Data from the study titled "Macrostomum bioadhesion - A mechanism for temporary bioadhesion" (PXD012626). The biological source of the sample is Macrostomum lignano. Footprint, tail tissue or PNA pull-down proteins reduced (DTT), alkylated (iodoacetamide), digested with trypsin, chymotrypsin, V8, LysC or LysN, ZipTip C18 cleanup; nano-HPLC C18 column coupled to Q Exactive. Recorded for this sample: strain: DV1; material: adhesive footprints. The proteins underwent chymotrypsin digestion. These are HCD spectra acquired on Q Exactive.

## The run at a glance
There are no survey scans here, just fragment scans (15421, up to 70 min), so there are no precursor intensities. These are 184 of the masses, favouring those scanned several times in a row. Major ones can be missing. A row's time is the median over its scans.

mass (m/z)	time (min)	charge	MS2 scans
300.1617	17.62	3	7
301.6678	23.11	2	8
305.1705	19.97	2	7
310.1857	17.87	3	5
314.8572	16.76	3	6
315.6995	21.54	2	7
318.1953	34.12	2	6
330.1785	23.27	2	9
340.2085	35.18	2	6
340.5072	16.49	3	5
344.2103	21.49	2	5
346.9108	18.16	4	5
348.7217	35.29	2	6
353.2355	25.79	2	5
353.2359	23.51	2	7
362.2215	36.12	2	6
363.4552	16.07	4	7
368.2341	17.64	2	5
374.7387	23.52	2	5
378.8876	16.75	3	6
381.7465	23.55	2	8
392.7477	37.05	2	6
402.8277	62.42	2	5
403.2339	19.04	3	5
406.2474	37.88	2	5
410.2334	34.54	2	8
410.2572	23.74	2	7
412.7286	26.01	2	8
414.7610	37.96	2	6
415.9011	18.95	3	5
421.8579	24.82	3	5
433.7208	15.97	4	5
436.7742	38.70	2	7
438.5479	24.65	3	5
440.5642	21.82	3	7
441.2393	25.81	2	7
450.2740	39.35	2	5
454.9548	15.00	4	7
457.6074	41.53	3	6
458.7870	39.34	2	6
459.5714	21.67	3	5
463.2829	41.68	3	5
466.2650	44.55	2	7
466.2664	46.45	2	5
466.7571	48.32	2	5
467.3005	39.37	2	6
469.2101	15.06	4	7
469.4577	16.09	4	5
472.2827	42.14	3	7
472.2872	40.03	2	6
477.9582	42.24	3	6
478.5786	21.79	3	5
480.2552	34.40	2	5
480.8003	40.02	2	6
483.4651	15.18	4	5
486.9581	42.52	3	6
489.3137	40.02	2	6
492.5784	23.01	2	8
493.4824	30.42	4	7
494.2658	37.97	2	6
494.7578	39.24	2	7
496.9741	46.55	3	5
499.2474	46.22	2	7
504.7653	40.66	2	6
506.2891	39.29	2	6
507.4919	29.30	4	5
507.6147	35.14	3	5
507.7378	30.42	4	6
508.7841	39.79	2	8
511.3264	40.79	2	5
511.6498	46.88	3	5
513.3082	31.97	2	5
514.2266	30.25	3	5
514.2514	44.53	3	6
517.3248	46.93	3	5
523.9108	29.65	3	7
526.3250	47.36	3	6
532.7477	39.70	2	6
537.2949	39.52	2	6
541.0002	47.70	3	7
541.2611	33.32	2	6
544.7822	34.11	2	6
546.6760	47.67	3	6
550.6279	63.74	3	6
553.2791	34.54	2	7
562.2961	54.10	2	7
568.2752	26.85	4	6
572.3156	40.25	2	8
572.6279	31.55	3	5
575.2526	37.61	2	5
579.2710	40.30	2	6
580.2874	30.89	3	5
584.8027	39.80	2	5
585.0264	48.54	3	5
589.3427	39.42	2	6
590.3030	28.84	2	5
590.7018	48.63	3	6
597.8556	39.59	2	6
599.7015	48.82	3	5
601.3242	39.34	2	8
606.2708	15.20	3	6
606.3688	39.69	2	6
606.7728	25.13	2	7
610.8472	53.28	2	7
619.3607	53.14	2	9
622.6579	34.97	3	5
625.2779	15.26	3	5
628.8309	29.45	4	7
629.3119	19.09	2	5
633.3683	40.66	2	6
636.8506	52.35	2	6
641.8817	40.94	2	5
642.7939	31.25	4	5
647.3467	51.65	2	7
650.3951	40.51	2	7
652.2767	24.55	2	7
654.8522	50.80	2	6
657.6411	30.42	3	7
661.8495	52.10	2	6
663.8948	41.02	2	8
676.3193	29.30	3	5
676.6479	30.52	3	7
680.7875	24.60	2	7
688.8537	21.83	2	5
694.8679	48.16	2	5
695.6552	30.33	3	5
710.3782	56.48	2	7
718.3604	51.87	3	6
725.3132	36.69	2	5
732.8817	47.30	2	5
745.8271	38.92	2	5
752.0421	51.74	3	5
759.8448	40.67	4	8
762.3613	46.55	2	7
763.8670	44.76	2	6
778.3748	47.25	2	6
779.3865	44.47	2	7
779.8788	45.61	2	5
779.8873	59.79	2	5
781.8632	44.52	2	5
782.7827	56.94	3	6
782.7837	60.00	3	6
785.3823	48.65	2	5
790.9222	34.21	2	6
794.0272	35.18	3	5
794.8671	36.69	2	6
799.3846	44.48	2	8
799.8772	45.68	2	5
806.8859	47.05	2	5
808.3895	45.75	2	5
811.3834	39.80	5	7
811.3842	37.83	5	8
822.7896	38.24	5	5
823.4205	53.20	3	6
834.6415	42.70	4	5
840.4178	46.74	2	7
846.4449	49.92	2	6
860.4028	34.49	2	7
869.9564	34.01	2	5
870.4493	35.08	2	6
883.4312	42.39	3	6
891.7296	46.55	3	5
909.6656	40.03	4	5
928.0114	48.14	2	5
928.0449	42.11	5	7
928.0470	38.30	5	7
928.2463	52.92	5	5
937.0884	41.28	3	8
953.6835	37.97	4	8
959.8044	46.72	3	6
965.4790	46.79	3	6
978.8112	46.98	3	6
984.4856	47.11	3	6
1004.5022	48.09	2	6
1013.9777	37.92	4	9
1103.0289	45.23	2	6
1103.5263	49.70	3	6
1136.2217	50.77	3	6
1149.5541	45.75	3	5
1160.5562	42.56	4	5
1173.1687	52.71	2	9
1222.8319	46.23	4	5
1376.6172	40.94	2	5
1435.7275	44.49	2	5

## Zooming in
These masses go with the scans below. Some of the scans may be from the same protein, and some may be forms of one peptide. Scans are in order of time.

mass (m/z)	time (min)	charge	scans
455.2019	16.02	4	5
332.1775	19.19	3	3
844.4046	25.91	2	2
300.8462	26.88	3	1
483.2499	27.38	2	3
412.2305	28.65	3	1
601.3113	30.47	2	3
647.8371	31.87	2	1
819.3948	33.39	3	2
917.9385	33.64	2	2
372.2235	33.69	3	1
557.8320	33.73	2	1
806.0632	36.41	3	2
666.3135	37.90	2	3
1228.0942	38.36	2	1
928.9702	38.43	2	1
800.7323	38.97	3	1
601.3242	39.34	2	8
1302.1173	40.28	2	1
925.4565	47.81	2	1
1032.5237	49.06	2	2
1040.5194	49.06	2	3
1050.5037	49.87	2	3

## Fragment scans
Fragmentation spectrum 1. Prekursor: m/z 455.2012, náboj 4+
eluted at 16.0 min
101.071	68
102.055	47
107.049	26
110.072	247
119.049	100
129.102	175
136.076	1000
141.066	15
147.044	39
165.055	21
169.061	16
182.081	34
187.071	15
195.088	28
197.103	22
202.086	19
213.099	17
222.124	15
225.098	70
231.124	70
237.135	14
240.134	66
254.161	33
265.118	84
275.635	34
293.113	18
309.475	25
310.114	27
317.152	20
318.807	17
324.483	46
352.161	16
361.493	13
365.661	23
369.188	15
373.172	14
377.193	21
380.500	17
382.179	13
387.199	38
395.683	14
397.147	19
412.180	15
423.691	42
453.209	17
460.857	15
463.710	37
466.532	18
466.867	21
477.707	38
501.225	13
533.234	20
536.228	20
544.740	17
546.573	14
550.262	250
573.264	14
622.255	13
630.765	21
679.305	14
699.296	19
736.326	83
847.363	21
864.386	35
ID: YEKHGN[+0.9840]SHQGEPRDY
Posterior probability: 0.95
Protein: Keratin, type I cytoskeletal 10 (KRT10, P13645, Homo sapiens) (or a close relative), a common contaminant
Labelled peaks: 101.071 is imm. Q; 102.055 is imm. E; 110.072 is imm. H; 136.076 is imm. Y; 169.061 is GE-H2O internal; 182.081 is y1; 187.071 is GE internal; 195.088 is HG internal; 197.103 is SH-CO internal; 225.098 is SH internal; 254.161 is PR internal; 265.118 is a2; 275.635 is y4^2; 293.113 is b2; 310.114 is HGN[+0.9840] internal; 318.807 is b8^3; 361.493 is b9^3; 365.661 is b6^2; 369.188 is PRD internal; 380.500 is b10^3; 397.147 is HGN[+0.9840]S internal; 412.180 is QGEP internal; 423.691 is y7-H2O^2; 453.209 is y3; 466.532 is y12^3; 466.867 is y12^3 M+1; 477.707 is b8^2; 501.225 is y8^2; 533.234 is y4-NH3; 536.228 is y9-NH3^2; 544.740 is y9^2; 550.262 is y4; 622.255 is y11-NH3^2; 630.765 is y11^2; 679.305 is y5; 699.296 is y12^2; 736.326 is y6; 847.363 is y7-NH3; 864.386 is y7

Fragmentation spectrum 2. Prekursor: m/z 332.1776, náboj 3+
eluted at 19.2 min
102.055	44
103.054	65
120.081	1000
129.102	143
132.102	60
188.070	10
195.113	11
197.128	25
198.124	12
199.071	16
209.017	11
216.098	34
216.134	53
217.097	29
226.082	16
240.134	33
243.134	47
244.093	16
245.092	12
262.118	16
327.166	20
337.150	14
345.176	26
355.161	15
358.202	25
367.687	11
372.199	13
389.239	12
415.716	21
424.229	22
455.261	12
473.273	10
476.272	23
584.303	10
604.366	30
ID: FNEKSKEL
Posterior probability: 0.99
Protein: Keratin, type I cytoskeletal 10 (KRT10, P13645, Homo sapiens) (or a close relative), a common contaminant
Labelled peaks: 102.055 is imm. E; 120.081 is imm. F; 132.102 is y1; 198.124 is KS-H2O internal; 216.098 is NE-CO internal; 216.134 is KS internal; 226.082 is NE-H2O internal; 243.134 is y2-H2O; 244.093 is NE internal; 245.092 is b2-NH3; 262.118 is b2; 327.166 is EKS-H2O internal; 345.176 is EKS internal; 358.202 is y6-H2O^2; 389.239 is y3; 415.716 is y7-NH3^2; 424.229 is y7^2; 473.273 is EKSK internal; 476.272 is y4; 604.366 is y5

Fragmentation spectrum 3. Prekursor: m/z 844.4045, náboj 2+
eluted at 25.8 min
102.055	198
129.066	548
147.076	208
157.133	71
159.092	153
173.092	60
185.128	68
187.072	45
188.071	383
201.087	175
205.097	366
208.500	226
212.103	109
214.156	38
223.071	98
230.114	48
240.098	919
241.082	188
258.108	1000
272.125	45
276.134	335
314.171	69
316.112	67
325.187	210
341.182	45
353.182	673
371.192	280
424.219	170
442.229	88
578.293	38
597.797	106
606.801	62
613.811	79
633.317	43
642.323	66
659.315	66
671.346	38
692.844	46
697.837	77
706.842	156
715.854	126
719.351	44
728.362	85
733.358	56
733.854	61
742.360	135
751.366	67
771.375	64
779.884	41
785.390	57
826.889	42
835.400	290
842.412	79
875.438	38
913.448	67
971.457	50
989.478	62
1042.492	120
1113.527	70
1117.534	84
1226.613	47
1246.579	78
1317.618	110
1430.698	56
ID: EQLAEQNRKDAEAW
Posterior probability: 0.99
Protein: Keratin, type I cytoskeletal 10 (KRT10, P13645, Homo sapiens) (or a close relative), a common contaminant
Labelled peaks: 102.055 is a1; 157.133 is LA-CO internal; 159.092 is imm. W; 173.092 is AE-CO internal; 185.128 is LA internal; 187.072 is DA internal; 201.087 is AE internal; 205.097 is y1; 230.114 is a2; 240.098 is b2-H2O; 241.082 is b2-NH3; 258.108 is b2; 272.125 is AEA internal; 276.134 is y2; 314.171 is LAE internal; 316.112 is DAE internal; 353.182 is b3-H2O; 371.192 is b3; 424.219 is b4-H2O; 442.229 is b4; 597.797 is b10-H2O^2; 606.801 is b10^2; 633.317 is b11-H2O^2; 642.323 is b11^2; 659.315 is y11^2; 697.837 is b12-H2O^2; 706.842 is b12^2; 715.854 is y12^2; 733.358 is b13-H2O^2; 733.854 is b13-NH3^2; 742.360 is b13^2; 771.375 is y13-NH3^2; 779.884 is y13^2; 835.400 is p-H2O^2; 875.438 is y7; 989.478 is y8; 1117.534 is y9; 1246.579 is y10; 1317.618 is y11; 1430.698 is y12

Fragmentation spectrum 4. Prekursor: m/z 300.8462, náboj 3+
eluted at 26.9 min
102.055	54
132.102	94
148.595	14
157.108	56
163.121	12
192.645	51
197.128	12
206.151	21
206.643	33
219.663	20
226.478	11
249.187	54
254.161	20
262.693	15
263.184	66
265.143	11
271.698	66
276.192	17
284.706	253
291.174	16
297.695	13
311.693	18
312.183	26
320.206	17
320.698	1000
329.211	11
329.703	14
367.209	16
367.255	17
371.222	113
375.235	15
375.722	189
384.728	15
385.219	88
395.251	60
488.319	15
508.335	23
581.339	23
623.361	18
ID: RRVLDEL
Posterior probability: 0.80
Competing matches: RRVLDEI - 0.15
Protein: Keratin, type I cytoskeletal 10 (KRT10, P13645, Homo sapiens) (or a close relative), a common contaminant
Labelled peaks for the leading candidate: 102.055 is imm. E; 132.102 is y1; 148.595 is b2-NH3^2; 157.108 is b2^2; 206.643 is b3^2; 263.184 is b4^2; 311.693 is b5-H2O^2; 312.183 is b5-NH3^2; 320.698 is b5^2; 385.219 is b6^2; 395.251 is b3-NH3; 508.335 is b4-NH3; 623.361 is b5-NH3

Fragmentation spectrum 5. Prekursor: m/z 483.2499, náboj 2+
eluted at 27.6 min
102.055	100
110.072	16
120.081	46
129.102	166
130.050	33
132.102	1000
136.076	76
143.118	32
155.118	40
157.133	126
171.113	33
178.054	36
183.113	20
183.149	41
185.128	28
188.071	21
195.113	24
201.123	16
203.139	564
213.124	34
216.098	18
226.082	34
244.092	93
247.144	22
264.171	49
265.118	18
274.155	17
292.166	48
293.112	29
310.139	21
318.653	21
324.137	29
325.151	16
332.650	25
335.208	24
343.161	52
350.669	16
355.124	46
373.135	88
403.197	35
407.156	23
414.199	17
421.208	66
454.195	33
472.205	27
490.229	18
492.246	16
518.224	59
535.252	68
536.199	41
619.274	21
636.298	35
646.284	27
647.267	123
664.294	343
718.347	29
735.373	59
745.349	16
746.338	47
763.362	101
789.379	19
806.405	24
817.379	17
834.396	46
ID: KYENEVAL
Posterior probability: 0.99
Protein: Keratin, type I cytoskeletal 10 (KRT10, P13645, Homo sapiens) (or a close relative), a common contaminant
Labelled peaks: 102.055 is imm. E; 132.102 is y1; 136.076 is imm. Y; 143.118 is VA-CO internal; 171.113 is VA internal; 185.128 is y2-H2O; 203.139 is y2; 216.098 is EN-CO internal; 226.082 is EN-H2O internal; 244.092 is EN internal; 264.171 is a2; 265.118 is YE-CO internal; 274.155 is b2-H2O; 292.166 is b2; 293.112 is YE internal; 324.137 is b5-NH3^2; 325.151 is NEV-H2O internal; 332.650 is b5^2; 343.161 is NEV internal; 355.124 is ENE-H2O internal; 373.135 is ENE internal; 403.197 is b3-H2O; 407.156 is YEN internal; 414.199 is NEVA internal; 421.208 is b3; 472.205 is ENEV internal; 518.224 is b4-NH3; 535.252 is b4; 536.199 is YENE internal; 636.298 is a5; 646.284 is b5-H2O; 647.267 is b5-NH3; 664.294 is b5; 745.349 is b6-H2O; 746.338 is b6-NH3; 763.362 is b6; 806.405 is a7; 817.379 is b7-NH3; 834.396 is b7

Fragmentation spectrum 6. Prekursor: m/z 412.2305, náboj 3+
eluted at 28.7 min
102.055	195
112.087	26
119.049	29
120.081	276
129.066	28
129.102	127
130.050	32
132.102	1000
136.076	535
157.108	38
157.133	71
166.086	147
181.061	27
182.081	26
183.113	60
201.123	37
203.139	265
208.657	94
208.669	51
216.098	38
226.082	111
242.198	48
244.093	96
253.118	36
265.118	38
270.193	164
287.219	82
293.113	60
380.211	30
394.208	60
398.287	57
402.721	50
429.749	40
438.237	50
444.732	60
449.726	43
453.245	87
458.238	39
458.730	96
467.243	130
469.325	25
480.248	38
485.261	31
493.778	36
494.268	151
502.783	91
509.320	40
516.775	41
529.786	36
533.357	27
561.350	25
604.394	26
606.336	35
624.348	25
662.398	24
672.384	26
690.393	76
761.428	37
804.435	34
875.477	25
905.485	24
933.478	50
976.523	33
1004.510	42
Against scan 5, the neutral mass is about 269.18 Da heavier. Shared peaks include scan 5's y1 and y2. Shifted by that mass, divided by the ion's charge: scan 5's b2 to 561.350 (b4 here), b3 to 690.393 (b5 here), b4 to 804.435 (b6 here), b5 to 933.478 (b7 here), b5^2 to 467.243 (b7^2 here).
ID: RLKYENEVAL
Posterior probability: 0.99
Protein: Keratin, type I cytoskeletal 10 (KRT10, P13645, Homo sapiens) (or a close relative), a common contaminant
Labelled peaks: 102.055 is imm. E; 112.087 is imm. R-NH3; 132.102 is y1; 136.076 is imm. Y; 203.139 is y2; 216.098 is EN-CO internal; 226.082 is EN-H2O internal; 242.198 is a2; 244.093 is EN internal; 265.118 is YE-CO internal; 270.193 is b2; 293.113 is YE internal; 394.208 is b6-NH3^2; 398.287 is b3; 402.721 is b6^2; 458.238 is b7-H2O^2; 458.730 is b7-NH3^2; 467.243 is b7^2; 516.775 is b8^2; 533.357 is a4; 561.350 is b4; 662.398 is a5; 672.384 is b5-H2O; 690.393 is b5; 804.435 is b6; 905.485 is a7; 933.478 is b7

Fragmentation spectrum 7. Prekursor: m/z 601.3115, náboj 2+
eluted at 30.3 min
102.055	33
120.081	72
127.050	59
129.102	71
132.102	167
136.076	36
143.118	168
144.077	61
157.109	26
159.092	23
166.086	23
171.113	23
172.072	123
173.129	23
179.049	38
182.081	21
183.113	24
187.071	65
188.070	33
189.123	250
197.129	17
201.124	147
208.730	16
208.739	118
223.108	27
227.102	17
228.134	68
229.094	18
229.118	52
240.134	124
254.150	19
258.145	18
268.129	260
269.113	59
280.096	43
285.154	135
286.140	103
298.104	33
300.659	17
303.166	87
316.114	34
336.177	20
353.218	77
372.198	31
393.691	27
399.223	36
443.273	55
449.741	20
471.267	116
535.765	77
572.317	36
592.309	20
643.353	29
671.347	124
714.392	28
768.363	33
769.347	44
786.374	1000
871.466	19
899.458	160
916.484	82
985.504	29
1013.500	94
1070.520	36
ID: RQSVEADINGL
Posterior probability: 0.99
Protein: Keratin, type I cytoskeletal 10 (KRT10, P13645, Homo sapiens) (or a close relative), a common contaminant
Labelled peaks: 102.055 is imm. E; 132.102 is y1; 144.077 is NG-CO internal; 171.113 is y2-H2O; 172.072 is NG internal; 187.071 is AD internal; 189.123 is y2; 201.124 is VE-CO internal; 228.134 is IN internal; 229.118 is VE internal; 285.154 is y3-H2O; 286.140 is y3-NH3; 298.104 is EAD-H2O internal; 300.659 is b5^2; 303.166 is y3; 316.114 is EAD internal; 336.177 is b6^2; 372.198 is b3; 393.691 is b7^2; 399.223 is y4-NH3; 443.273 is a4; 471.267 is b4; 535.765 is b10^2; 592.309 is p-H2O^2; 643.353 is a6; 671.347 is b6; 768.363 is b7-H2O; 769.347 is b7-NH3; 786.374 is b7; 871.466 is a8; 899.458 is b8; 985.504 is a9; 1013.500 is b9; 1070.520 is b10

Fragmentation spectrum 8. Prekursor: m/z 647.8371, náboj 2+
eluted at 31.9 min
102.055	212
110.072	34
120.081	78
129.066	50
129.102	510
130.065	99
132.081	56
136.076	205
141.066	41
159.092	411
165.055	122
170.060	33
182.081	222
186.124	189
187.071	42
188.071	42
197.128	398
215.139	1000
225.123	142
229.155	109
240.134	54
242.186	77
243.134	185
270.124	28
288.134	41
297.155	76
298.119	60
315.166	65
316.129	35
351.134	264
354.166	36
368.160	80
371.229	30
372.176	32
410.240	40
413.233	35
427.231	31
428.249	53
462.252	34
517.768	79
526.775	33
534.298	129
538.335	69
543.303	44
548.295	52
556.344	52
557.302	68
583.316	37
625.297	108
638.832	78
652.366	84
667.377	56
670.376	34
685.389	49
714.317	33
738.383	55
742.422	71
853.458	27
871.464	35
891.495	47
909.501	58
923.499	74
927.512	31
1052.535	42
ID: ELEGKIKEWY
Posterior probability: 0.99
Protein: Keratin, type I cytoskeletal 10 (KRT10, P13645, Homo sapiens) (or a close relative), a common contaminant
Labelled peaks: 102.055 is a1; 136.076 is imm. Y; 159.092 is imm. W; 182.081 is y1; 186.124 is GK internal; 187.071 is EG internal; 215.139 is a2; 225.123 is b2-H2O; 242.186 is KI internal; 243.134 is b2; 288.134 is EW-CO internal; 297.155 is EGK-H2O internal; 298.119 is EW-H2O internal; 315.166 is EGK internal; 316.129 is EW internal; 354.166 is b3-H2O; 368.160 is y2; 371.229 is IKE internal; 372.176 is b3; 428.249 is LEGK internal; 462.252 is y7^2; 517.768 is y8-H2O^2; 526.775 is y8^2; 548.295 is b9-H2O^2; 583.316 is y9^2; 625.297 is y4; 638.832 is p-H2O^2; 652.366 is b6-H2O; 670.376 is b6; 738.383 is y5; 909.501 is b8-H2O; 923.499 is y7; 927.512 is b8; 1052.535 is y8

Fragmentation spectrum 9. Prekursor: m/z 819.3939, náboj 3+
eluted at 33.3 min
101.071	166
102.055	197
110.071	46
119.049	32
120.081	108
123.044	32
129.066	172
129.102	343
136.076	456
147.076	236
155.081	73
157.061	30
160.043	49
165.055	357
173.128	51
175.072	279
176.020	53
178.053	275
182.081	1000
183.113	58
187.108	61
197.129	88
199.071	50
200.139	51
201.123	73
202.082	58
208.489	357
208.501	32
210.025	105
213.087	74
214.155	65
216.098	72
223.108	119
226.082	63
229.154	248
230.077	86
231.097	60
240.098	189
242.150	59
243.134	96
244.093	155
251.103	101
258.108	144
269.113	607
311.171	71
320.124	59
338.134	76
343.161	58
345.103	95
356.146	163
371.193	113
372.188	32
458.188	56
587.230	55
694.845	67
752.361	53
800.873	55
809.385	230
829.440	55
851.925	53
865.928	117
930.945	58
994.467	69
ID: NEKSKELTTEIDN[+0.9840]NIEQISSY
Posterior probability: 0.85
Competing matches: NEKSKELTTEIDNN[+0.9840]IEQISSY - 0.10
Protein: Keratin, type I cytoskeletal 10 (KRT10, P13645, Homo sapiens) (or a close relative), a common contaminant
Labelled peaks for the leading candidate: 101.071 is imm. Q; 102.055 is imm. E; 136.076 is imm. Y; 182.081 is y1; 216.098 is a2; 226.082 is b2-H2O; 244.093 is b2; 251.103 is y2-H2O; 269.113 is y2; 338.134 is y3-H2O; 343.161 is N[+0.9840]NI internal; 345.103 is DN[+0.9840]N internal; 356.146 is y3; 371.193 is IEQ internal; 372.188 is b3; 458.188 is IDN[+0.9840]N internal; 694.845 is b12^2; 752.361 is b13^2; 800.873 is b14-NH3^2; 809.385 is b14^2; 829.440 is b7; 865.928 is b15^2; 994.467 is b17^2

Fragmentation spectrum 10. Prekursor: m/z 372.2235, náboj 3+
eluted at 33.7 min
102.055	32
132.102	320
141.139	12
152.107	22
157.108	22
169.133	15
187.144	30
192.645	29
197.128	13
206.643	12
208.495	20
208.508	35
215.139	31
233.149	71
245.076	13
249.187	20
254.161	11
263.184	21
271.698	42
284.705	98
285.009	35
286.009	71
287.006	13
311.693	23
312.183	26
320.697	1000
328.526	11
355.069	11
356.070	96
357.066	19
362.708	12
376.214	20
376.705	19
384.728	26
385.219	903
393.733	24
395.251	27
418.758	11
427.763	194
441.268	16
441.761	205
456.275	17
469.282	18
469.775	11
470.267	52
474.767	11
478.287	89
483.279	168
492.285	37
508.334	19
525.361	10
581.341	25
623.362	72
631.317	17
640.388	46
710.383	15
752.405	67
ID: RRVLDELTL
Posterior probability: 0.85
Competing matches: RRVLDEITL - 0.15
Protein: Keratin, type I cytoskeletal 10 (KRT10, P13645, Homo sapiens) (or a close relative), a common contaminant
Labelled peaks for the leading candidate: 102.055 is imm. E; 132.102 is y1; 157.108 is b2^2; 206.643 is b3^2; 215.139 is y2-H2O; 233.149 is y2; 245.076 is DE internal; 263.184 is b4^2; 311.693 is b5-H2O^2; 312.183 is b5-NH3^2; 320.697 is b5^2; 376.214 is b6-H2O^2; 376.705 is b6-NH3^2; 385.219 is b6^2; 395.251 is b3-NH3; 441.761 is b7^2; 483.279 is b8-H2O^2; 492.285 is b8^2; 508.334 is b4-NH3; 525.361 is b4; 623.362 is b5-NH3; 640.388 is b5; 752.405 is b6-NH3

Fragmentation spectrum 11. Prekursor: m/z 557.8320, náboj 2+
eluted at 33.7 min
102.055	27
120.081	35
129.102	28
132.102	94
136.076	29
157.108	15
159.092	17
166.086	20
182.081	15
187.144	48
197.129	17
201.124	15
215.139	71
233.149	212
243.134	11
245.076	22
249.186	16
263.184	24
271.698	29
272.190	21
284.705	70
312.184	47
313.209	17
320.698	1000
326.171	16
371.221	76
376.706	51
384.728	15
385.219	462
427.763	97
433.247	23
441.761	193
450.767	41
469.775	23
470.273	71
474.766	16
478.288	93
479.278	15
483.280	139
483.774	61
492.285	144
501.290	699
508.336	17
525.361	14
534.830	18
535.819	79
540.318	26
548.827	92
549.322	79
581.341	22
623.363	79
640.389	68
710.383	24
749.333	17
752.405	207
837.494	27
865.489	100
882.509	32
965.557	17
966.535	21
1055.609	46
The same neutral mass as scan 10, at another charge and at about the same time. Shared peaks include that scan's b4^2, b5, b5^2, b6^2, b7^2, b8^2, y1 and y2.
ID: RRVLDELTL
Posterior probability: 0.85
Competing matches: RRVLDEITL - 0.15
Protein: Keratin, type I cytoskeletal 10 (KRT10, P13645, Homo sapiens) (or a close relative), a common contaminant
Labelled peaks for the leading candidate: 102.055 is imm. E; 132.102 is y1; 215.139 is y2-H2O; 233.149 is y2; 243.134 is EL internal; 245.076 is DE internal; 263.184 is b4^2; 312.184 is b5-NH3^2; 313.209 is b2; 320.698 is b5^2; 376.706 is b6-NH3^2; 385.219 is b6^2; 433.247 is b7-NH3^2; 441.761 is b7^2; 483.280 is b8-H2O^2; 483.774 is b8-NH3^2; 492.285 is b8^2; 508.336 is b4-NH3; 525.361 is b4; 548.827 is p-H2O^2; 549.322 is p-NH3^2; 623.363 is b5-NH3; 640.389 is b5; 752.405 is b6-NH3; 865.489 is b7-NH3; 882.509 is b7; 965.557 is b8-H2O; 966.535 is b8-NH3

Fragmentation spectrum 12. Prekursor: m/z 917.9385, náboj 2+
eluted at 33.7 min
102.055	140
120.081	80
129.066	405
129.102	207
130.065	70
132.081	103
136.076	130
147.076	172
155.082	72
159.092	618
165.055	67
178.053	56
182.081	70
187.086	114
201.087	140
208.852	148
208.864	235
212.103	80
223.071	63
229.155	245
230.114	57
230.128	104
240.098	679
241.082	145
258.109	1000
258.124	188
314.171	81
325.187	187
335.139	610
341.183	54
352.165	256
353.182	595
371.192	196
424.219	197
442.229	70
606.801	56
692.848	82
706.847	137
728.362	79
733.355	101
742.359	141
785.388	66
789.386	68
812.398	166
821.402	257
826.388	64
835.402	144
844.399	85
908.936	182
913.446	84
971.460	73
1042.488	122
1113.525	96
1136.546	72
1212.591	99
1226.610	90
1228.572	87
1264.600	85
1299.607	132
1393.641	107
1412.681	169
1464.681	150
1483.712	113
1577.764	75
Compared with scan 3, this peptide measures about 147.07 Da heavier. Shared peaks include scan 3's b2, b3, b4, b10^2, b12^2 and b13^2. Moved by the same mass: scan 3's y1 to 352.165 (y2 here), y8 to 1136.546 (y9 here), y9 to 1264.600 (y10 here), y10 to 1393.641 (y11 here), y11 to 1464.681 (y12 here).
ID: EQLAEQNRKDAEAWF
Posterior probability: 0.99
Protein: Keratin, type I cytoskeletal 10 (KRT10, P13645, Homo sapiens) (or a close relative), a common contaminant
Labelled peaks: 102.055 is a1; 120.081 is imm. F; 159.092 is imm. W; 201.087 is AE internal; 230.114 is a2; 230.128 is AW-CO internal; 240.098 is b2-H2O; 241.082 is b2-NH3; 258.109 is b2; 258.124 is AW internal; 314.171 is LAE internal; 352.165 is y2; 353.182 is b3-H2O; 371.192 is b3; 424.219 is b4-H2O; 442.229 is b4; 606.801 is b10^2; 706.847 is b12^2; 733.355 is b13-H2O^2; 742.359 is b13^2; 789.386 is y13^2; 826.388 is b14-H2O^2; 835.402 is b14^2; 908.936 is p-H2O^2; 1136.546 is y9; 1212.591 is b10; 1264.600 is y10; 1393.641 is y11; 1412.681 is b12; 1464.681 is y12; 1483.712 is b13; 1577.764 is y13

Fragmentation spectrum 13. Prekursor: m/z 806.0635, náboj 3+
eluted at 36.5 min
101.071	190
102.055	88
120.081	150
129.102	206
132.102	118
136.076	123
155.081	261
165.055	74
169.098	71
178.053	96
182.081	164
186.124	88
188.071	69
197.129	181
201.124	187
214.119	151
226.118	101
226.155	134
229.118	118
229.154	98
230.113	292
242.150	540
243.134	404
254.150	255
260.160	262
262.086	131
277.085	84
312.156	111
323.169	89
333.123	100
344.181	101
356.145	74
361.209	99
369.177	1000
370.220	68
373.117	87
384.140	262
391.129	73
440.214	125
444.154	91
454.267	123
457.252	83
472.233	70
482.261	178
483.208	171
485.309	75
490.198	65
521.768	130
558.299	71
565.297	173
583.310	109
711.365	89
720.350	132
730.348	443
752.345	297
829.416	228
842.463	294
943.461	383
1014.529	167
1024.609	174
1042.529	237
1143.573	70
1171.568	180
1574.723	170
ID: RNVSTGDVNVEM[+15.9949]NAAPGVDLTQL
Posterior probability: 0.99
Protein: Keratin, type I cytoskeletal 10 (KRT10, P13645, Homo sapiens) (or a close relative), a common contaminant
Labelled peaks: 101.071 is imm. Q; 102.055 is imm. E; 132.102 is y1; 226.118 is APG internal; 242.150 is y2-H2O; 243.134 is y2-NH3; 254.150 is PGV internal; 260.160 is y2; 333.123 is M[+15.9949]NA internal; 344.181 is y3-NH3; 361.209 is y3; 369.177 is PGVD internal; 370.220 is b3; 373.117 is EM[+15.9949]N-H2O internal; 391.129 is EM[+15.9949]N internal; 457.252 is b4; 472.233 is b9^2; 482.261 is PGVDL internal; 490.198 is NVEM[+15.9949] internal; 521.768 is b10^2; 558.299 is b5; 583.310 is PGVDLT internal; 730.348 is b7; 752.345 is b14^2; 829.416 is b8; 842.463 is y8; 943.461 is b9; 1014.529 is a10; 1042.529 is b10; 1143.573 is a11; 1171.568 is b11; 1574.723 is b15

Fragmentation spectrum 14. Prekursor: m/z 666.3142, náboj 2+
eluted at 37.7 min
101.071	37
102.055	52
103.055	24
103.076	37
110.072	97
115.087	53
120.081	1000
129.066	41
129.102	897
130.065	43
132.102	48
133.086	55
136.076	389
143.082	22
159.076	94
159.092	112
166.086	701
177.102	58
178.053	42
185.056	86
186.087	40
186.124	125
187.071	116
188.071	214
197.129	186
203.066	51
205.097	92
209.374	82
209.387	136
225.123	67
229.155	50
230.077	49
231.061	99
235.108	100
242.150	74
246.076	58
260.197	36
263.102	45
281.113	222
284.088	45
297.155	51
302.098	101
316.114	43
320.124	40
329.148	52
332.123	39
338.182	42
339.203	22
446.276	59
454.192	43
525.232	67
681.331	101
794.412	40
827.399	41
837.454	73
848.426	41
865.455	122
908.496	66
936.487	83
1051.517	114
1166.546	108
ID: [-17.0265]-QIDNARLAADDF
Posterior probability: 0.99
Protein: Keratin, type I cytoskeletal 10 (KRT10, P13645, Homo sapiens) (or a close relative), a common contaminant
Labelled peaks: 101.071 is imm. Q; 115.087 is AA-CO internal; 120.081 is imm. F; 143.082 is AA internal; 159.076 is AD-CO internal; 166.086 is y1; 186.087 is NA internal; 187.071 is AD internal; 197.129 is a2; 203.066 is DD-CO internal; 225.123 is b2; 230.077 is DN internal; 231.061 is DD internal; 263.102 is y2-H2O; 281.113 is y2; 302.098 is ADD internal; 454.192 is b4; 525.232 is b5; 681.331 is b6; 794.412 is b7; 837.454 is a8; 848.426 is b8-NH3; 865.455 is b8; 908.496 is a9; 936.487 is b9; 1051.517 is b10; 1166.546 is b11

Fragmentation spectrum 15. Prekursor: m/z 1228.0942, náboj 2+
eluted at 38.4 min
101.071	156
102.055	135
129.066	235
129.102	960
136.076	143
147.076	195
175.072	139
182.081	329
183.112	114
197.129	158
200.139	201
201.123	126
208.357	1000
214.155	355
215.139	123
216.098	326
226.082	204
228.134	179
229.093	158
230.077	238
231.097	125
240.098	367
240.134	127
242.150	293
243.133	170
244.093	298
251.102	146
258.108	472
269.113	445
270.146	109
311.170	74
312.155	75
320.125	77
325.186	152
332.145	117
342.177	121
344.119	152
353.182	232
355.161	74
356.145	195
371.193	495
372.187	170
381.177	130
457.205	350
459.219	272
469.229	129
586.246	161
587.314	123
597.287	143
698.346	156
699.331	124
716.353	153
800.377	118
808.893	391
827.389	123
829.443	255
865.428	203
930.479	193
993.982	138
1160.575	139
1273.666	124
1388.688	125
Relative to scan 9, this peptide measures about 0.99 Da lighter. Shared peaks include that scan's b2, b3, b7, y1, y2 and y3. Shifted by that mass, divided by the ion's charge: that scan's b14^2 to 808.893, b15^2 to 865.428, b17^2 to 993.982.
ID: NEKSKELTTEIDNNIEQISSY
Posterior probability: 0.99
Protein: Keratin, type I cytoskeletal 10 (KRT10, P13645, Homo sapiens) (or a close relative), a common contaminant
Labelled peaks: 101.071 is imm. Q; 102.055 is imm. E; 136.076 is imm. Y; 182.081 is y1; 216.098 is a2; 226.082 is b2-H2O; 244.093 is b2; 251.102 is y2-H2O; 269.113 is y2; 332.145 is TTE internal; 342.177 is NNI internal; 344.119 is DNN internal; 353.182 is IEQ-H2O internal; 355.161 is b3-NH3; 356.145 is y3; 371.193 is IEQ internal; 372.187 is b3; 457.205 is IDNN internal; 459.219 is b4; 469.229 is y4; 587.314 is b5; 597.287 is y5; 698.346 is b6-H2O; 699.331 is b6-NH3; 716.353 is b6; 800.377 is b14-NH3^2; 808.893 is b14^2; 829.443 is b7; 865.428 is b15^2; 993.982 is b17^2; 1160.575 is b10; 1273.666 is b11; 1388.688 is b12

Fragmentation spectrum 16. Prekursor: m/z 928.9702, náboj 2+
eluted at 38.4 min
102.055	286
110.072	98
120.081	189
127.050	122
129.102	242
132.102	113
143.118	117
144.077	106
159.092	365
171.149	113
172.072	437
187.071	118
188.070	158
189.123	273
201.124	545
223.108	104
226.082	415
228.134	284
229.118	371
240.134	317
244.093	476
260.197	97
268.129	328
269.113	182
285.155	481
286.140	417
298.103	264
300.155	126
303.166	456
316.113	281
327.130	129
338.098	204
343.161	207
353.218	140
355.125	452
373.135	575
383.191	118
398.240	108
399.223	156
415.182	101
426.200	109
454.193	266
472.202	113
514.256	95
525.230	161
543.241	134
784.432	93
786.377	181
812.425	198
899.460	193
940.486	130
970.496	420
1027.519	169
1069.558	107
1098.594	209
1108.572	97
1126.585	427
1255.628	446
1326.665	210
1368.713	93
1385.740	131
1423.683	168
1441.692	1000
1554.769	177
Compared with scan 7, this peptide measures about 655.32 Da heavier. Shared peaks include scan 7's y1, y2 and y3. Shifted by that mass: that scan's b3 to 1027.519 (b9 here), b4 to 1126.585 (b10 here), b6 to 1326.665 (b12 here), b7 to 1441.692 (b13 here), b8 to 1554.769 (b14 here).
ID: ENEVALRQSVEADINGL
Posterior probability: 0.99
Protein: Keratin, type I cytoskeletal 10 (KRT10, P13645, Homo sapiens) (or a close relative), a common contaminant
Labelled peaks: 102.055 is a1; 132.102 is y1; 144.077 is NG-CO internal; 172.072 is NG internal; 187.071 is AD internal; 189.123 is y2; 201.124 is EV-CO internal; 226.082 is b2-H2O; 228.134 is IN internal; 229.118 is EV internal; 244.093 is b2; 285.155 is y3-H2O; 286.140 is y3-NH3; 298.103 is EAD-H2O internal; 300.155 is EVA internal; 303.166 is y3; 316.113 is EAD internal; 343.161 is NEV internal; 355.125 is b3-H2O; 373.135 is b3; 398.240 is y4-H2O; 399.223 is y4-NH3; 415.182 is VEAD internal; 454.193 is b4-H2O; 472.202 is b4; 514.256 is b9^2; 525.230 is b5-H2O; 543.241 is b5; 784.432 is a7; 812.425 is b7; 940.486 is b8; 1027.519 is b9; 1098.594 is a10; 1108.572 is b10-H2O; 1126.585 is b10; 1255.628 is b11; 1326.665 is b12; 1368.713 is y13-NH3; 1385.740 is y13; 1423.683 is b13-H2O; 1441.692 is b13; 1554.769 is b14

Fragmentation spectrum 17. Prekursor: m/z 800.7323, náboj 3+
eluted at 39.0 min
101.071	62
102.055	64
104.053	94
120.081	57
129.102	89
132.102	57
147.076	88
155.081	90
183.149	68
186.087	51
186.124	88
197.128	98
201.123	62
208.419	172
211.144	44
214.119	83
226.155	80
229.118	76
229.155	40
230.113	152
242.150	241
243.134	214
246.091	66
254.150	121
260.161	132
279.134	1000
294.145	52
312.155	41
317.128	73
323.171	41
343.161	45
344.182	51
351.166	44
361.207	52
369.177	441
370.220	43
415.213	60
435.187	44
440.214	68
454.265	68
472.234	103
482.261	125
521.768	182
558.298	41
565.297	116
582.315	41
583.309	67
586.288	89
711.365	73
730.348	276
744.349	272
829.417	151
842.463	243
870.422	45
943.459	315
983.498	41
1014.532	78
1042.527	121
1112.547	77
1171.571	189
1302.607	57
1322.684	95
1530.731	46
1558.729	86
Against scan 13, the neutral mass is about 15.99 Da lighter. Recurring here: scan 13's b9^2, b10, b10^2, b11, y1, y2, y3 and y8. Moved by the same mass, divided by the ion's charge: scan 13's b14^2 to 744.349, b15 to 1558.729.
ID: RNVSTGDVNVEMNAAPGVDLTQL
Posterior probability: 0.99
Protein: Keratin, type I cytoskeletal 10 (KRT10, P13645, Homo sapiens) (or a close relative), a common contaminant
Labelled peaks: 101.071 is imm. Q; 102.055 is imm. E; 104.053 is imm. M; 132.102 is y1; 242.150 is y2-H2O; 243.134 is y2-NH3; 254.150 is PGV internal; 260.161 is y2; 317.128 is MNA internal; 343.161 is NVE internal; 344.182 is y3-NH3; 361.207 is y3; 369.177 is PGVD internal; 370.220 is b3; 415.213 is b8^2; 472.234 is b9^2; 482.261 is PGVDL internal; 521.768 is b10^2; 558.298 is b5; 583.309 is PGVDLT internal; 586.288 is b11^2; 730.348 is b7; 744.349 is b14^2; 829.417 is b8; 842.463 is y8; 943.459 is b9; 1014.532 is a10; 1042.527 is b10; 1171.571 is b11; 1302.607 is b12; 1530.731 is a15; 1558.729 is b15

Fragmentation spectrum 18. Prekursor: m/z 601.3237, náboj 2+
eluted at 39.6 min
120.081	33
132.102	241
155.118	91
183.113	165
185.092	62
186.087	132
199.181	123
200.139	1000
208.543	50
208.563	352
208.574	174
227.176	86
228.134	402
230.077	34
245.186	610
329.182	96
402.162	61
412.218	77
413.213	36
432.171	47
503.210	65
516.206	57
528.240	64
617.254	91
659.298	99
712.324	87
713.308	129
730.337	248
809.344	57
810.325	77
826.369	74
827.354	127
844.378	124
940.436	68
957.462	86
ID: NLTTDNANILL
Posterior probability: 0.99
Protein: Keratin, type I cytoskeletal 10 (KRT10, P13645, Homo sapiens) (or a close relative), a common contaminant
Labelled peaks: 132.102 is y1; 186.087 is NA internal; 200.139 is a2; 227.176 is y2-H2O; 228.134 is b2; 230.077 is DN internal; 245.186 is y2; 329.182 is b3; 402.162 is TDNA internal; 412.218 is b4-H2O; 413.213 is NANI internal; 432.171 is TTDN internal; 659.298 is b6; 712.324 is b7-H2O; 713.308 is b7-NH3; 730.337 is b7; 826.369 is b8-H2O; 827.354 is b8-NH3; 844.378 is b8; 940.436 is b9-NH3; 957.462 is b9

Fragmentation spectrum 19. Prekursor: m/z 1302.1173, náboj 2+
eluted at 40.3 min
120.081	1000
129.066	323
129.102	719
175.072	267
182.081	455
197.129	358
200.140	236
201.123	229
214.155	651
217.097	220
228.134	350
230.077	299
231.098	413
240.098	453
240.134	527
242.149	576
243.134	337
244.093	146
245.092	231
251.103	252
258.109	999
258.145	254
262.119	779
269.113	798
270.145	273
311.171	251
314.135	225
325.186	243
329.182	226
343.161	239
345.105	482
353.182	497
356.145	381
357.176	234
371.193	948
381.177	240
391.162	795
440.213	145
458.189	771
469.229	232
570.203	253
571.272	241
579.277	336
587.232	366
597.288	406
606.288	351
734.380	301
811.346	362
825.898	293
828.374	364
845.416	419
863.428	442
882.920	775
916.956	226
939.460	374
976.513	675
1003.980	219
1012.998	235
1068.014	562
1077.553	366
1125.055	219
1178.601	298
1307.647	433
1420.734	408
Relative to scan 9, this peptide measures about 147.06 Da heavier. The peaks in common include scan 9's y1, y2 and y3. Shifted by that mass, divided by the ion's charge: scan 9's b2 to 391.162 (b3 here), b7 to 976.513 (b8 here), b13^2 to 825.898 (b14^2 here), b14^2 to 882.920 (b15^2 here), b15^2 to 939.460 (b16^2 here).
ID: FNEKSKELTTEIDN[+0.9840]NIEQISSY
Posterior probability: 0.90
Competing matches: FNEKSKELTTEIDNN[+0.9840]IEQISSY - 0.05
Protein: Keratin, type I cytoskeletal 10 (KRT10, P13645, Homo sapiens) (or a close relative), a common contaminant
Labelled peaks for the leading candidate: 120.081 is imm. F; 175.072 is SS internal; 182.081 is y1; 200.140 is NI-CO internal; 201.123 is IS internal; 214.155 is QI-CO internal; 228.134 is NI internal; 230.077 is N[+0.9840]N internal; 231.098 is TE internal; 240.098 is EQ-H2O internal; 240.134 is EK-H2O internal; 242.149 is QI internal; 243.134 is EL internal; 244.093 is NE internal; 245.092 is b2-NH3; 251.103 is y2-H2O; 258.109 is EQ internal; 258.145 is EK internal; 262.119 is b2; 269.113 is y2; 311.171 is QIS-H2O internal; 329.182 is QIS internal; 343.161 is N[+0.9840]NI internal; 345.105 is DN[+0.9840]N internal; 353.182 is IEQ-H2O internal; 356.145 is y3; 357.176 is NIE internal; 371.193 is IEQ internal; 391.162 is b3; 458.189 is IDN[+0.9840]N internal; 469.229 is y4; 579.277 is y5-H2O; 597.288 is y5; 606.288 is b5; 734.380 is b6; 825.898 is b14^2; 845.416 is b7-H2O; 863.428 is b7; 882.920 is b15^2; 939.460 is b16^2; 976.513 is b8; 1003.980 is b17^2; 1068.014 is b18^2; 1077.553 is b9; 1178.601 is b10; 1307.647 is b11; 1420.734 is b12

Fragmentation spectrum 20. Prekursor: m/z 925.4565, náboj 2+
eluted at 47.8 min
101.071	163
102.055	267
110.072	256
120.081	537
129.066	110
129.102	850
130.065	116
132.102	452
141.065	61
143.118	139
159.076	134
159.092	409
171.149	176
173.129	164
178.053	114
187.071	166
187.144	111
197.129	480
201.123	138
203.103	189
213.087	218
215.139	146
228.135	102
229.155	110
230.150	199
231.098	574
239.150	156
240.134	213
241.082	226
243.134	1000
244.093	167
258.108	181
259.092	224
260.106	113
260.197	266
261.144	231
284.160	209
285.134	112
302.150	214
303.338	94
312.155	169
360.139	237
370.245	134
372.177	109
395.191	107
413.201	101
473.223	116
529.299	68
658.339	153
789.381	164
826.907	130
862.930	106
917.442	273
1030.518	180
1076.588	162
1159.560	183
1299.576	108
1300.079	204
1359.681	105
ID: TKADLEMQIESLTEEL
Posterior probability: 0.99
Protein: Keratin, type I cytoskeletal 10 (KRT10, P13645, Homo sapiens) (or a close relative), a common contaminant
Labelled peaks: 101.071 is imm. Q; 102.055 is imm. E; 132.102 is y1; 230.150 is b2; 243.134 is y2-H2O; 261.144 is y2; 284.160 is b3-NH3; 360.139 is TEE internal; 372.177 is y3-H2O; 473.223 is y4-H2O; 529.299 is b5; 658.339 is b6; 789.381 is b7; 917.442 is b8; 1030.518 is b9; 1159.560 is b10; 1359.681 is b12

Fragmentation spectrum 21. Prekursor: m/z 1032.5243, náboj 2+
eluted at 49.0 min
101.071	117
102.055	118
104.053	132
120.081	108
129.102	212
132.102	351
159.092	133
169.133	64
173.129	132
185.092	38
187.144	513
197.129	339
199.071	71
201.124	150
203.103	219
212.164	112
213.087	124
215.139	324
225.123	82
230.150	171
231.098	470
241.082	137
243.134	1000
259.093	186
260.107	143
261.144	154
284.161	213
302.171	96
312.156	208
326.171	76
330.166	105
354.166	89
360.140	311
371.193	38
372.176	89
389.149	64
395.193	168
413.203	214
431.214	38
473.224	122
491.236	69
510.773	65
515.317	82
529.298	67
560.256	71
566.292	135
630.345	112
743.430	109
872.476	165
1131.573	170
Against scan 20, the neutral mass is about 214.14 Da heavier. Recurring here: that scan's y1 and y2. Shifted by that mass: that scan's b5 to 743.430 (b7 here), b6 to 872.476 (b8 here), b8 to 1131.573 (b10 here).
ID: TLTKADLEMQIESLTEEL
Posterior probability: 0.99
Protein: Keratin, type I cytoskeletal 10 (KRT10, P13645, Homo sapiens) (or a close relative), a common contaminant
Labelled peaks: 101.071 is imm. Q; 102.055 is imm. E; 104.053 is imm. M; 132.102 is y1; 173.129 is SL-CO internal; 187.144 is a2; 197.129 is b2-H2O; 201.124 is SL internal; 203.103 is TE-CO internal; 213.087 is TE-H2O internal; 215.139 is b2; 230.150 is TK internal; 231.098 is TE internal; 241.082 is EE-H2O internal; 243.134 is y2-H2O; 259.093 is EE internal; 260.107 is MQ internal; 261.144 is y2; 284.161 is SLT-H2O internal; 302.171 is SLT internal; 312.156 is IES-H2O internal; 330.166 is IES internal; 360.140 is TEE internal; 371.193 is QIE internal; 372.176 is y3-H2O; 389.149 is EMQ internal; 431.214 is ESLT internal; 473.224 is y4-H2O; 491.236 is y4; 515.317 is b5; 566.292 is b10^2; 630.345 is b6; 743.430 is b7; 872.476 is b8; 1131.573 is b10

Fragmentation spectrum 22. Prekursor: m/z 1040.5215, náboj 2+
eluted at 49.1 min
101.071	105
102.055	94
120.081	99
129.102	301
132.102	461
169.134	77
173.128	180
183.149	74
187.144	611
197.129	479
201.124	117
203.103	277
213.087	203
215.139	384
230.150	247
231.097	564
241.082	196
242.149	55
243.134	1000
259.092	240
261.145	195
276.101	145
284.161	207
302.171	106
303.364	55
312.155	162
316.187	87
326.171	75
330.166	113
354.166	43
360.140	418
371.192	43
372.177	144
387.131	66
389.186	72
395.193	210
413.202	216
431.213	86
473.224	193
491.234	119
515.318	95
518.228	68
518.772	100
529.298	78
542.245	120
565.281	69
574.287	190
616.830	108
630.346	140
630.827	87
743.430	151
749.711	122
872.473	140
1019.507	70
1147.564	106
Relative to scan 21, the neutral mass is about 15.99 Da heavier. Shared peaks include that scan's b2, b5, b6, b7, b8, y1, y2 and y4. Shifted by that mass, divided by the ion's charge: scan 21's b10 to 1147.564, b10^2 to 574.287.
ID: TLTKADLEM[+15.9949]QIESLTEEL
Posterior probability: 0.99
Protein: Keratin, type I cytoskeletal 10 (KRT10, P13645, Homo sapiens) (or a close relative), a common contaminant
Labelled peaks: 101.071 is imm. Q; 102.055 is imm. E; 132.102 is y1; 173.128 is SL-CO internal; 187.144 is a2; 197.129 is b2-H2O; 201.124 is SL internal; 203.103 is TE-CO internal; 213.087 is TE-H2O internal; 215.139 is b2; 230.150 is TK internal; 231.097 is TE internal; 241.082 is EE-H2O internal; 242.149 is QI internal; 243.134 is y2-H2O; 259.092 is EE internal; 261.145 is y2; 276.101 is M[+15.9949]Q internal; 284.161 is SLT-H2O internal; 302.171 is SLT internal; 312.155 is IES-H2O internal; 316.187 is b3; 330.166 is IES internal; 360.140 is TEE internal; 371.192 is QIE internal; 372.177 is y3-H2O; 389.186 is M[+15.9949]QI internal; 431.213 is ESLT internal; 473.224 is y4-H2O; 491.234 is y4; 515.318 is b5; 518.228 is LEM[+15.9949]Q internal; 565.281 is b10-H2O^2; 574.287 is b10^2; 630.346 is b6; 630.827 is b11^2; 743.430 is b7; 872.473 is b8; 1019.507 is b9; 1147.564 is b10

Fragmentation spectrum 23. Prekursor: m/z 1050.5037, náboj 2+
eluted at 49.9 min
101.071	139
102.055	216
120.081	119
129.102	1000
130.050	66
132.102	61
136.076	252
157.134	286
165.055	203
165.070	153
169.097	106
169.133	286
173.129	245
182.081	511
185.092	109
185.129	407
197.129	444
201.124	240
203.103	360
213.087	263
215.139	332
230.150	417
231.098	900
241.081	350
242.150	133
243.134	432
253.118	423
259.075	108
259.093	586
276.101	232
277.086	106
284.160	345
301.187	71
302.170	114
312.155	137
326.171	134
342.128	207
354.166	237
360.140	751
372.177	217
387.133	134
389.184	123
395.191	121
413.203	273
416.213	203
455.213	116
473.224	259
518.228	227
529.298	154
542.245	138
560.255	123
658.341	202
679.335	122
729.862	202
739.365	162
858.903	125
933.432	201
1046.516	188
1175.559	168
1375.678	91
Against scan 20, this peptide measures about 250.09 Da heavier. Shared peaks include scan 20's b2, b5 and b6.
ID: TKADLEM[+15.9949]QIESLTEELAY
Posterior probability: 0.99
Protein: Keratin, type I cytoskeletal 10 (KRT10, P13645, Homo sapiens) (or a close relative), a common contaminant
Labelled peaks: 101.071 is imm. Q; 102.055 is imm. E; 136.076 is imm. Y; 182.081 is y1; 230.150 is b2; 253.118 is y2; 284.160 is b3-NH3; 301.187 is b3; 302.170 is SLT internal; 342.128 is TEE-H2O internal; 354.166 is EEL-H2O internal; 360.140 is TEE internal; 372.177 is EEL internal; 389.184 is M[+15.9949]QI internal; 416.213 is b4; 473.224 is LTEE internal; 518.228 is LEM[+15.9949]Q internal; 529.298 is b5; 658.341 is b6; 679.335 is b12-H2O^2; 729.862 is b13-H2O^2; 858.903 is b15-H2O^2; 933.432 is b8; 1046.516 is b9; 1175.559 is b10; 1375.678 is b12

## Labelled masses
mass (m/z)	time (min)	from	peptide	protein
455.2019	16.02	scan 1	YEKHGN[+0.9840]SHQGEPRDY	KRT10 of Homo sapiens (or a close relative), a contaminant
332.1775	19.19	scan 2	FNEKSKEL	KRT10 of Homo sapiens (or a close relative), a contaminant
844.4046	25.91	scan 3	EQLAEQNRKDAEAW	KRT10 of Homo sapiens (or a close relative), a contaminant
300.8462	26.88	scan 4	RRVLDEL (I or L uncertain)	KRT10 of Homo sapiens (or a close relative), a contaminant
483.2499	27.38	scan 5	KYENEVAL	KRT10 of Homo sapiens (or a close relative), a contaminant
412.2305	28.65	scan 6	RLKYENEVAL	KRT10 of Homo sapiens (or a close relative), a contaminant
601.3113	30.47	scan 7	RQSVEADINGL	KRT10 of Homo sapiens (or a close relative), a contaminant
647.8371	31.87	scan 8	ELEGKIKEWY	KRT10 of Homo sapiens (or a close relative), a contaminant
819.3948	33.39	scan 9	NEKSKELTTEIDN[+0.9840]NIEQISSY (site uncertain)	KRT10 of Homo sapiens (or a close relative), a contaminant
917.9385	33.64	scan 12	EQLAEQNRKDAEAWF	KRT10 of Homo sapiens (or a close relative), a contaminant
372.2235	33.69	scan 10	RRVLDELTL	KRT10 of Homo sapiens (or a close relative), a contaminant
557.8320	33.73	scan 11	RRVLDELTL	KRT10 of Homo sapiens (or a close relative), a contaminant
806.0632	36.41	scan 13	RNVSTGDVNVEM[+15.9949]NAAPGVDLTQL	KRT10 of Homo sapiens (or a close relative), a contaminant
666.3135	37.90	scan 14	[-17.0265]-QIDNARLAADDF	KRT10 of Homo sapiens (or a close relative), a contaminant
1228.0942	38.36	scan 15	NEKSKELTTEIDNNIEQISSY	KRT10 of Homo sapiens (or a close relative), a contaminant
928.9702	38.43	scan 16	ENEVALRQSVEADINGL	KRT10 of Homo sapiens (or a close relative), a contaminant
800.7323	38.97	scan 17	RNVSTGDVNVEMNAAPGVDLTQL	KRT10 of Homo sapiens (or a close relative), a contaminant
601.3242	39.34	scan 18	NLTTDNANILL	KRT10 of Homo sapiens (or a close relative), a contaminant
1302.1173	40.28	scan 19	FNEKSKELTTEIDN[+0.9840]NIEQISSY (site uncertain)	KRT10 of Homo sapiens (or a close relative), a contaminant
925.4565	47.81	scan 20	TKADLEMQIESLTEEL	KRT10 of Homo sapiens (or a close relative), a contaminant
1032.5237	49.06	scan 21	TLTKADLEMQIESLTEEL	KRT10 of Homo sapiens (or a close relative), a contaminant
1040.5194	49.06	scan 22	TLTKADLEM[+15.9949]QIESLTEEL	KRT10 of Homo sapiens (or a close relative), a contaminant
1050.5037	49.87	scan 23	TKADLEM[+15.9949]QIESLTEELAY	KRT10 of Homo sapiens (or a close relative), a contaminant

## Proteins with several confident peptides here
- Scans 1, 2, 3, 4, 5, 6, 7, 8, 9, 10, 11, 12, 13, 14, 15, 16, 17, 18, 19, 20, 21, 22 and 23: 19 peptides of Keratin, type I cytoskeletal 10 (KRT10, P13645, Homo sapiens), a common contaminant. These scans cover residues 173-196, 212-282, 295-317 and 326-361 of its 584 residues.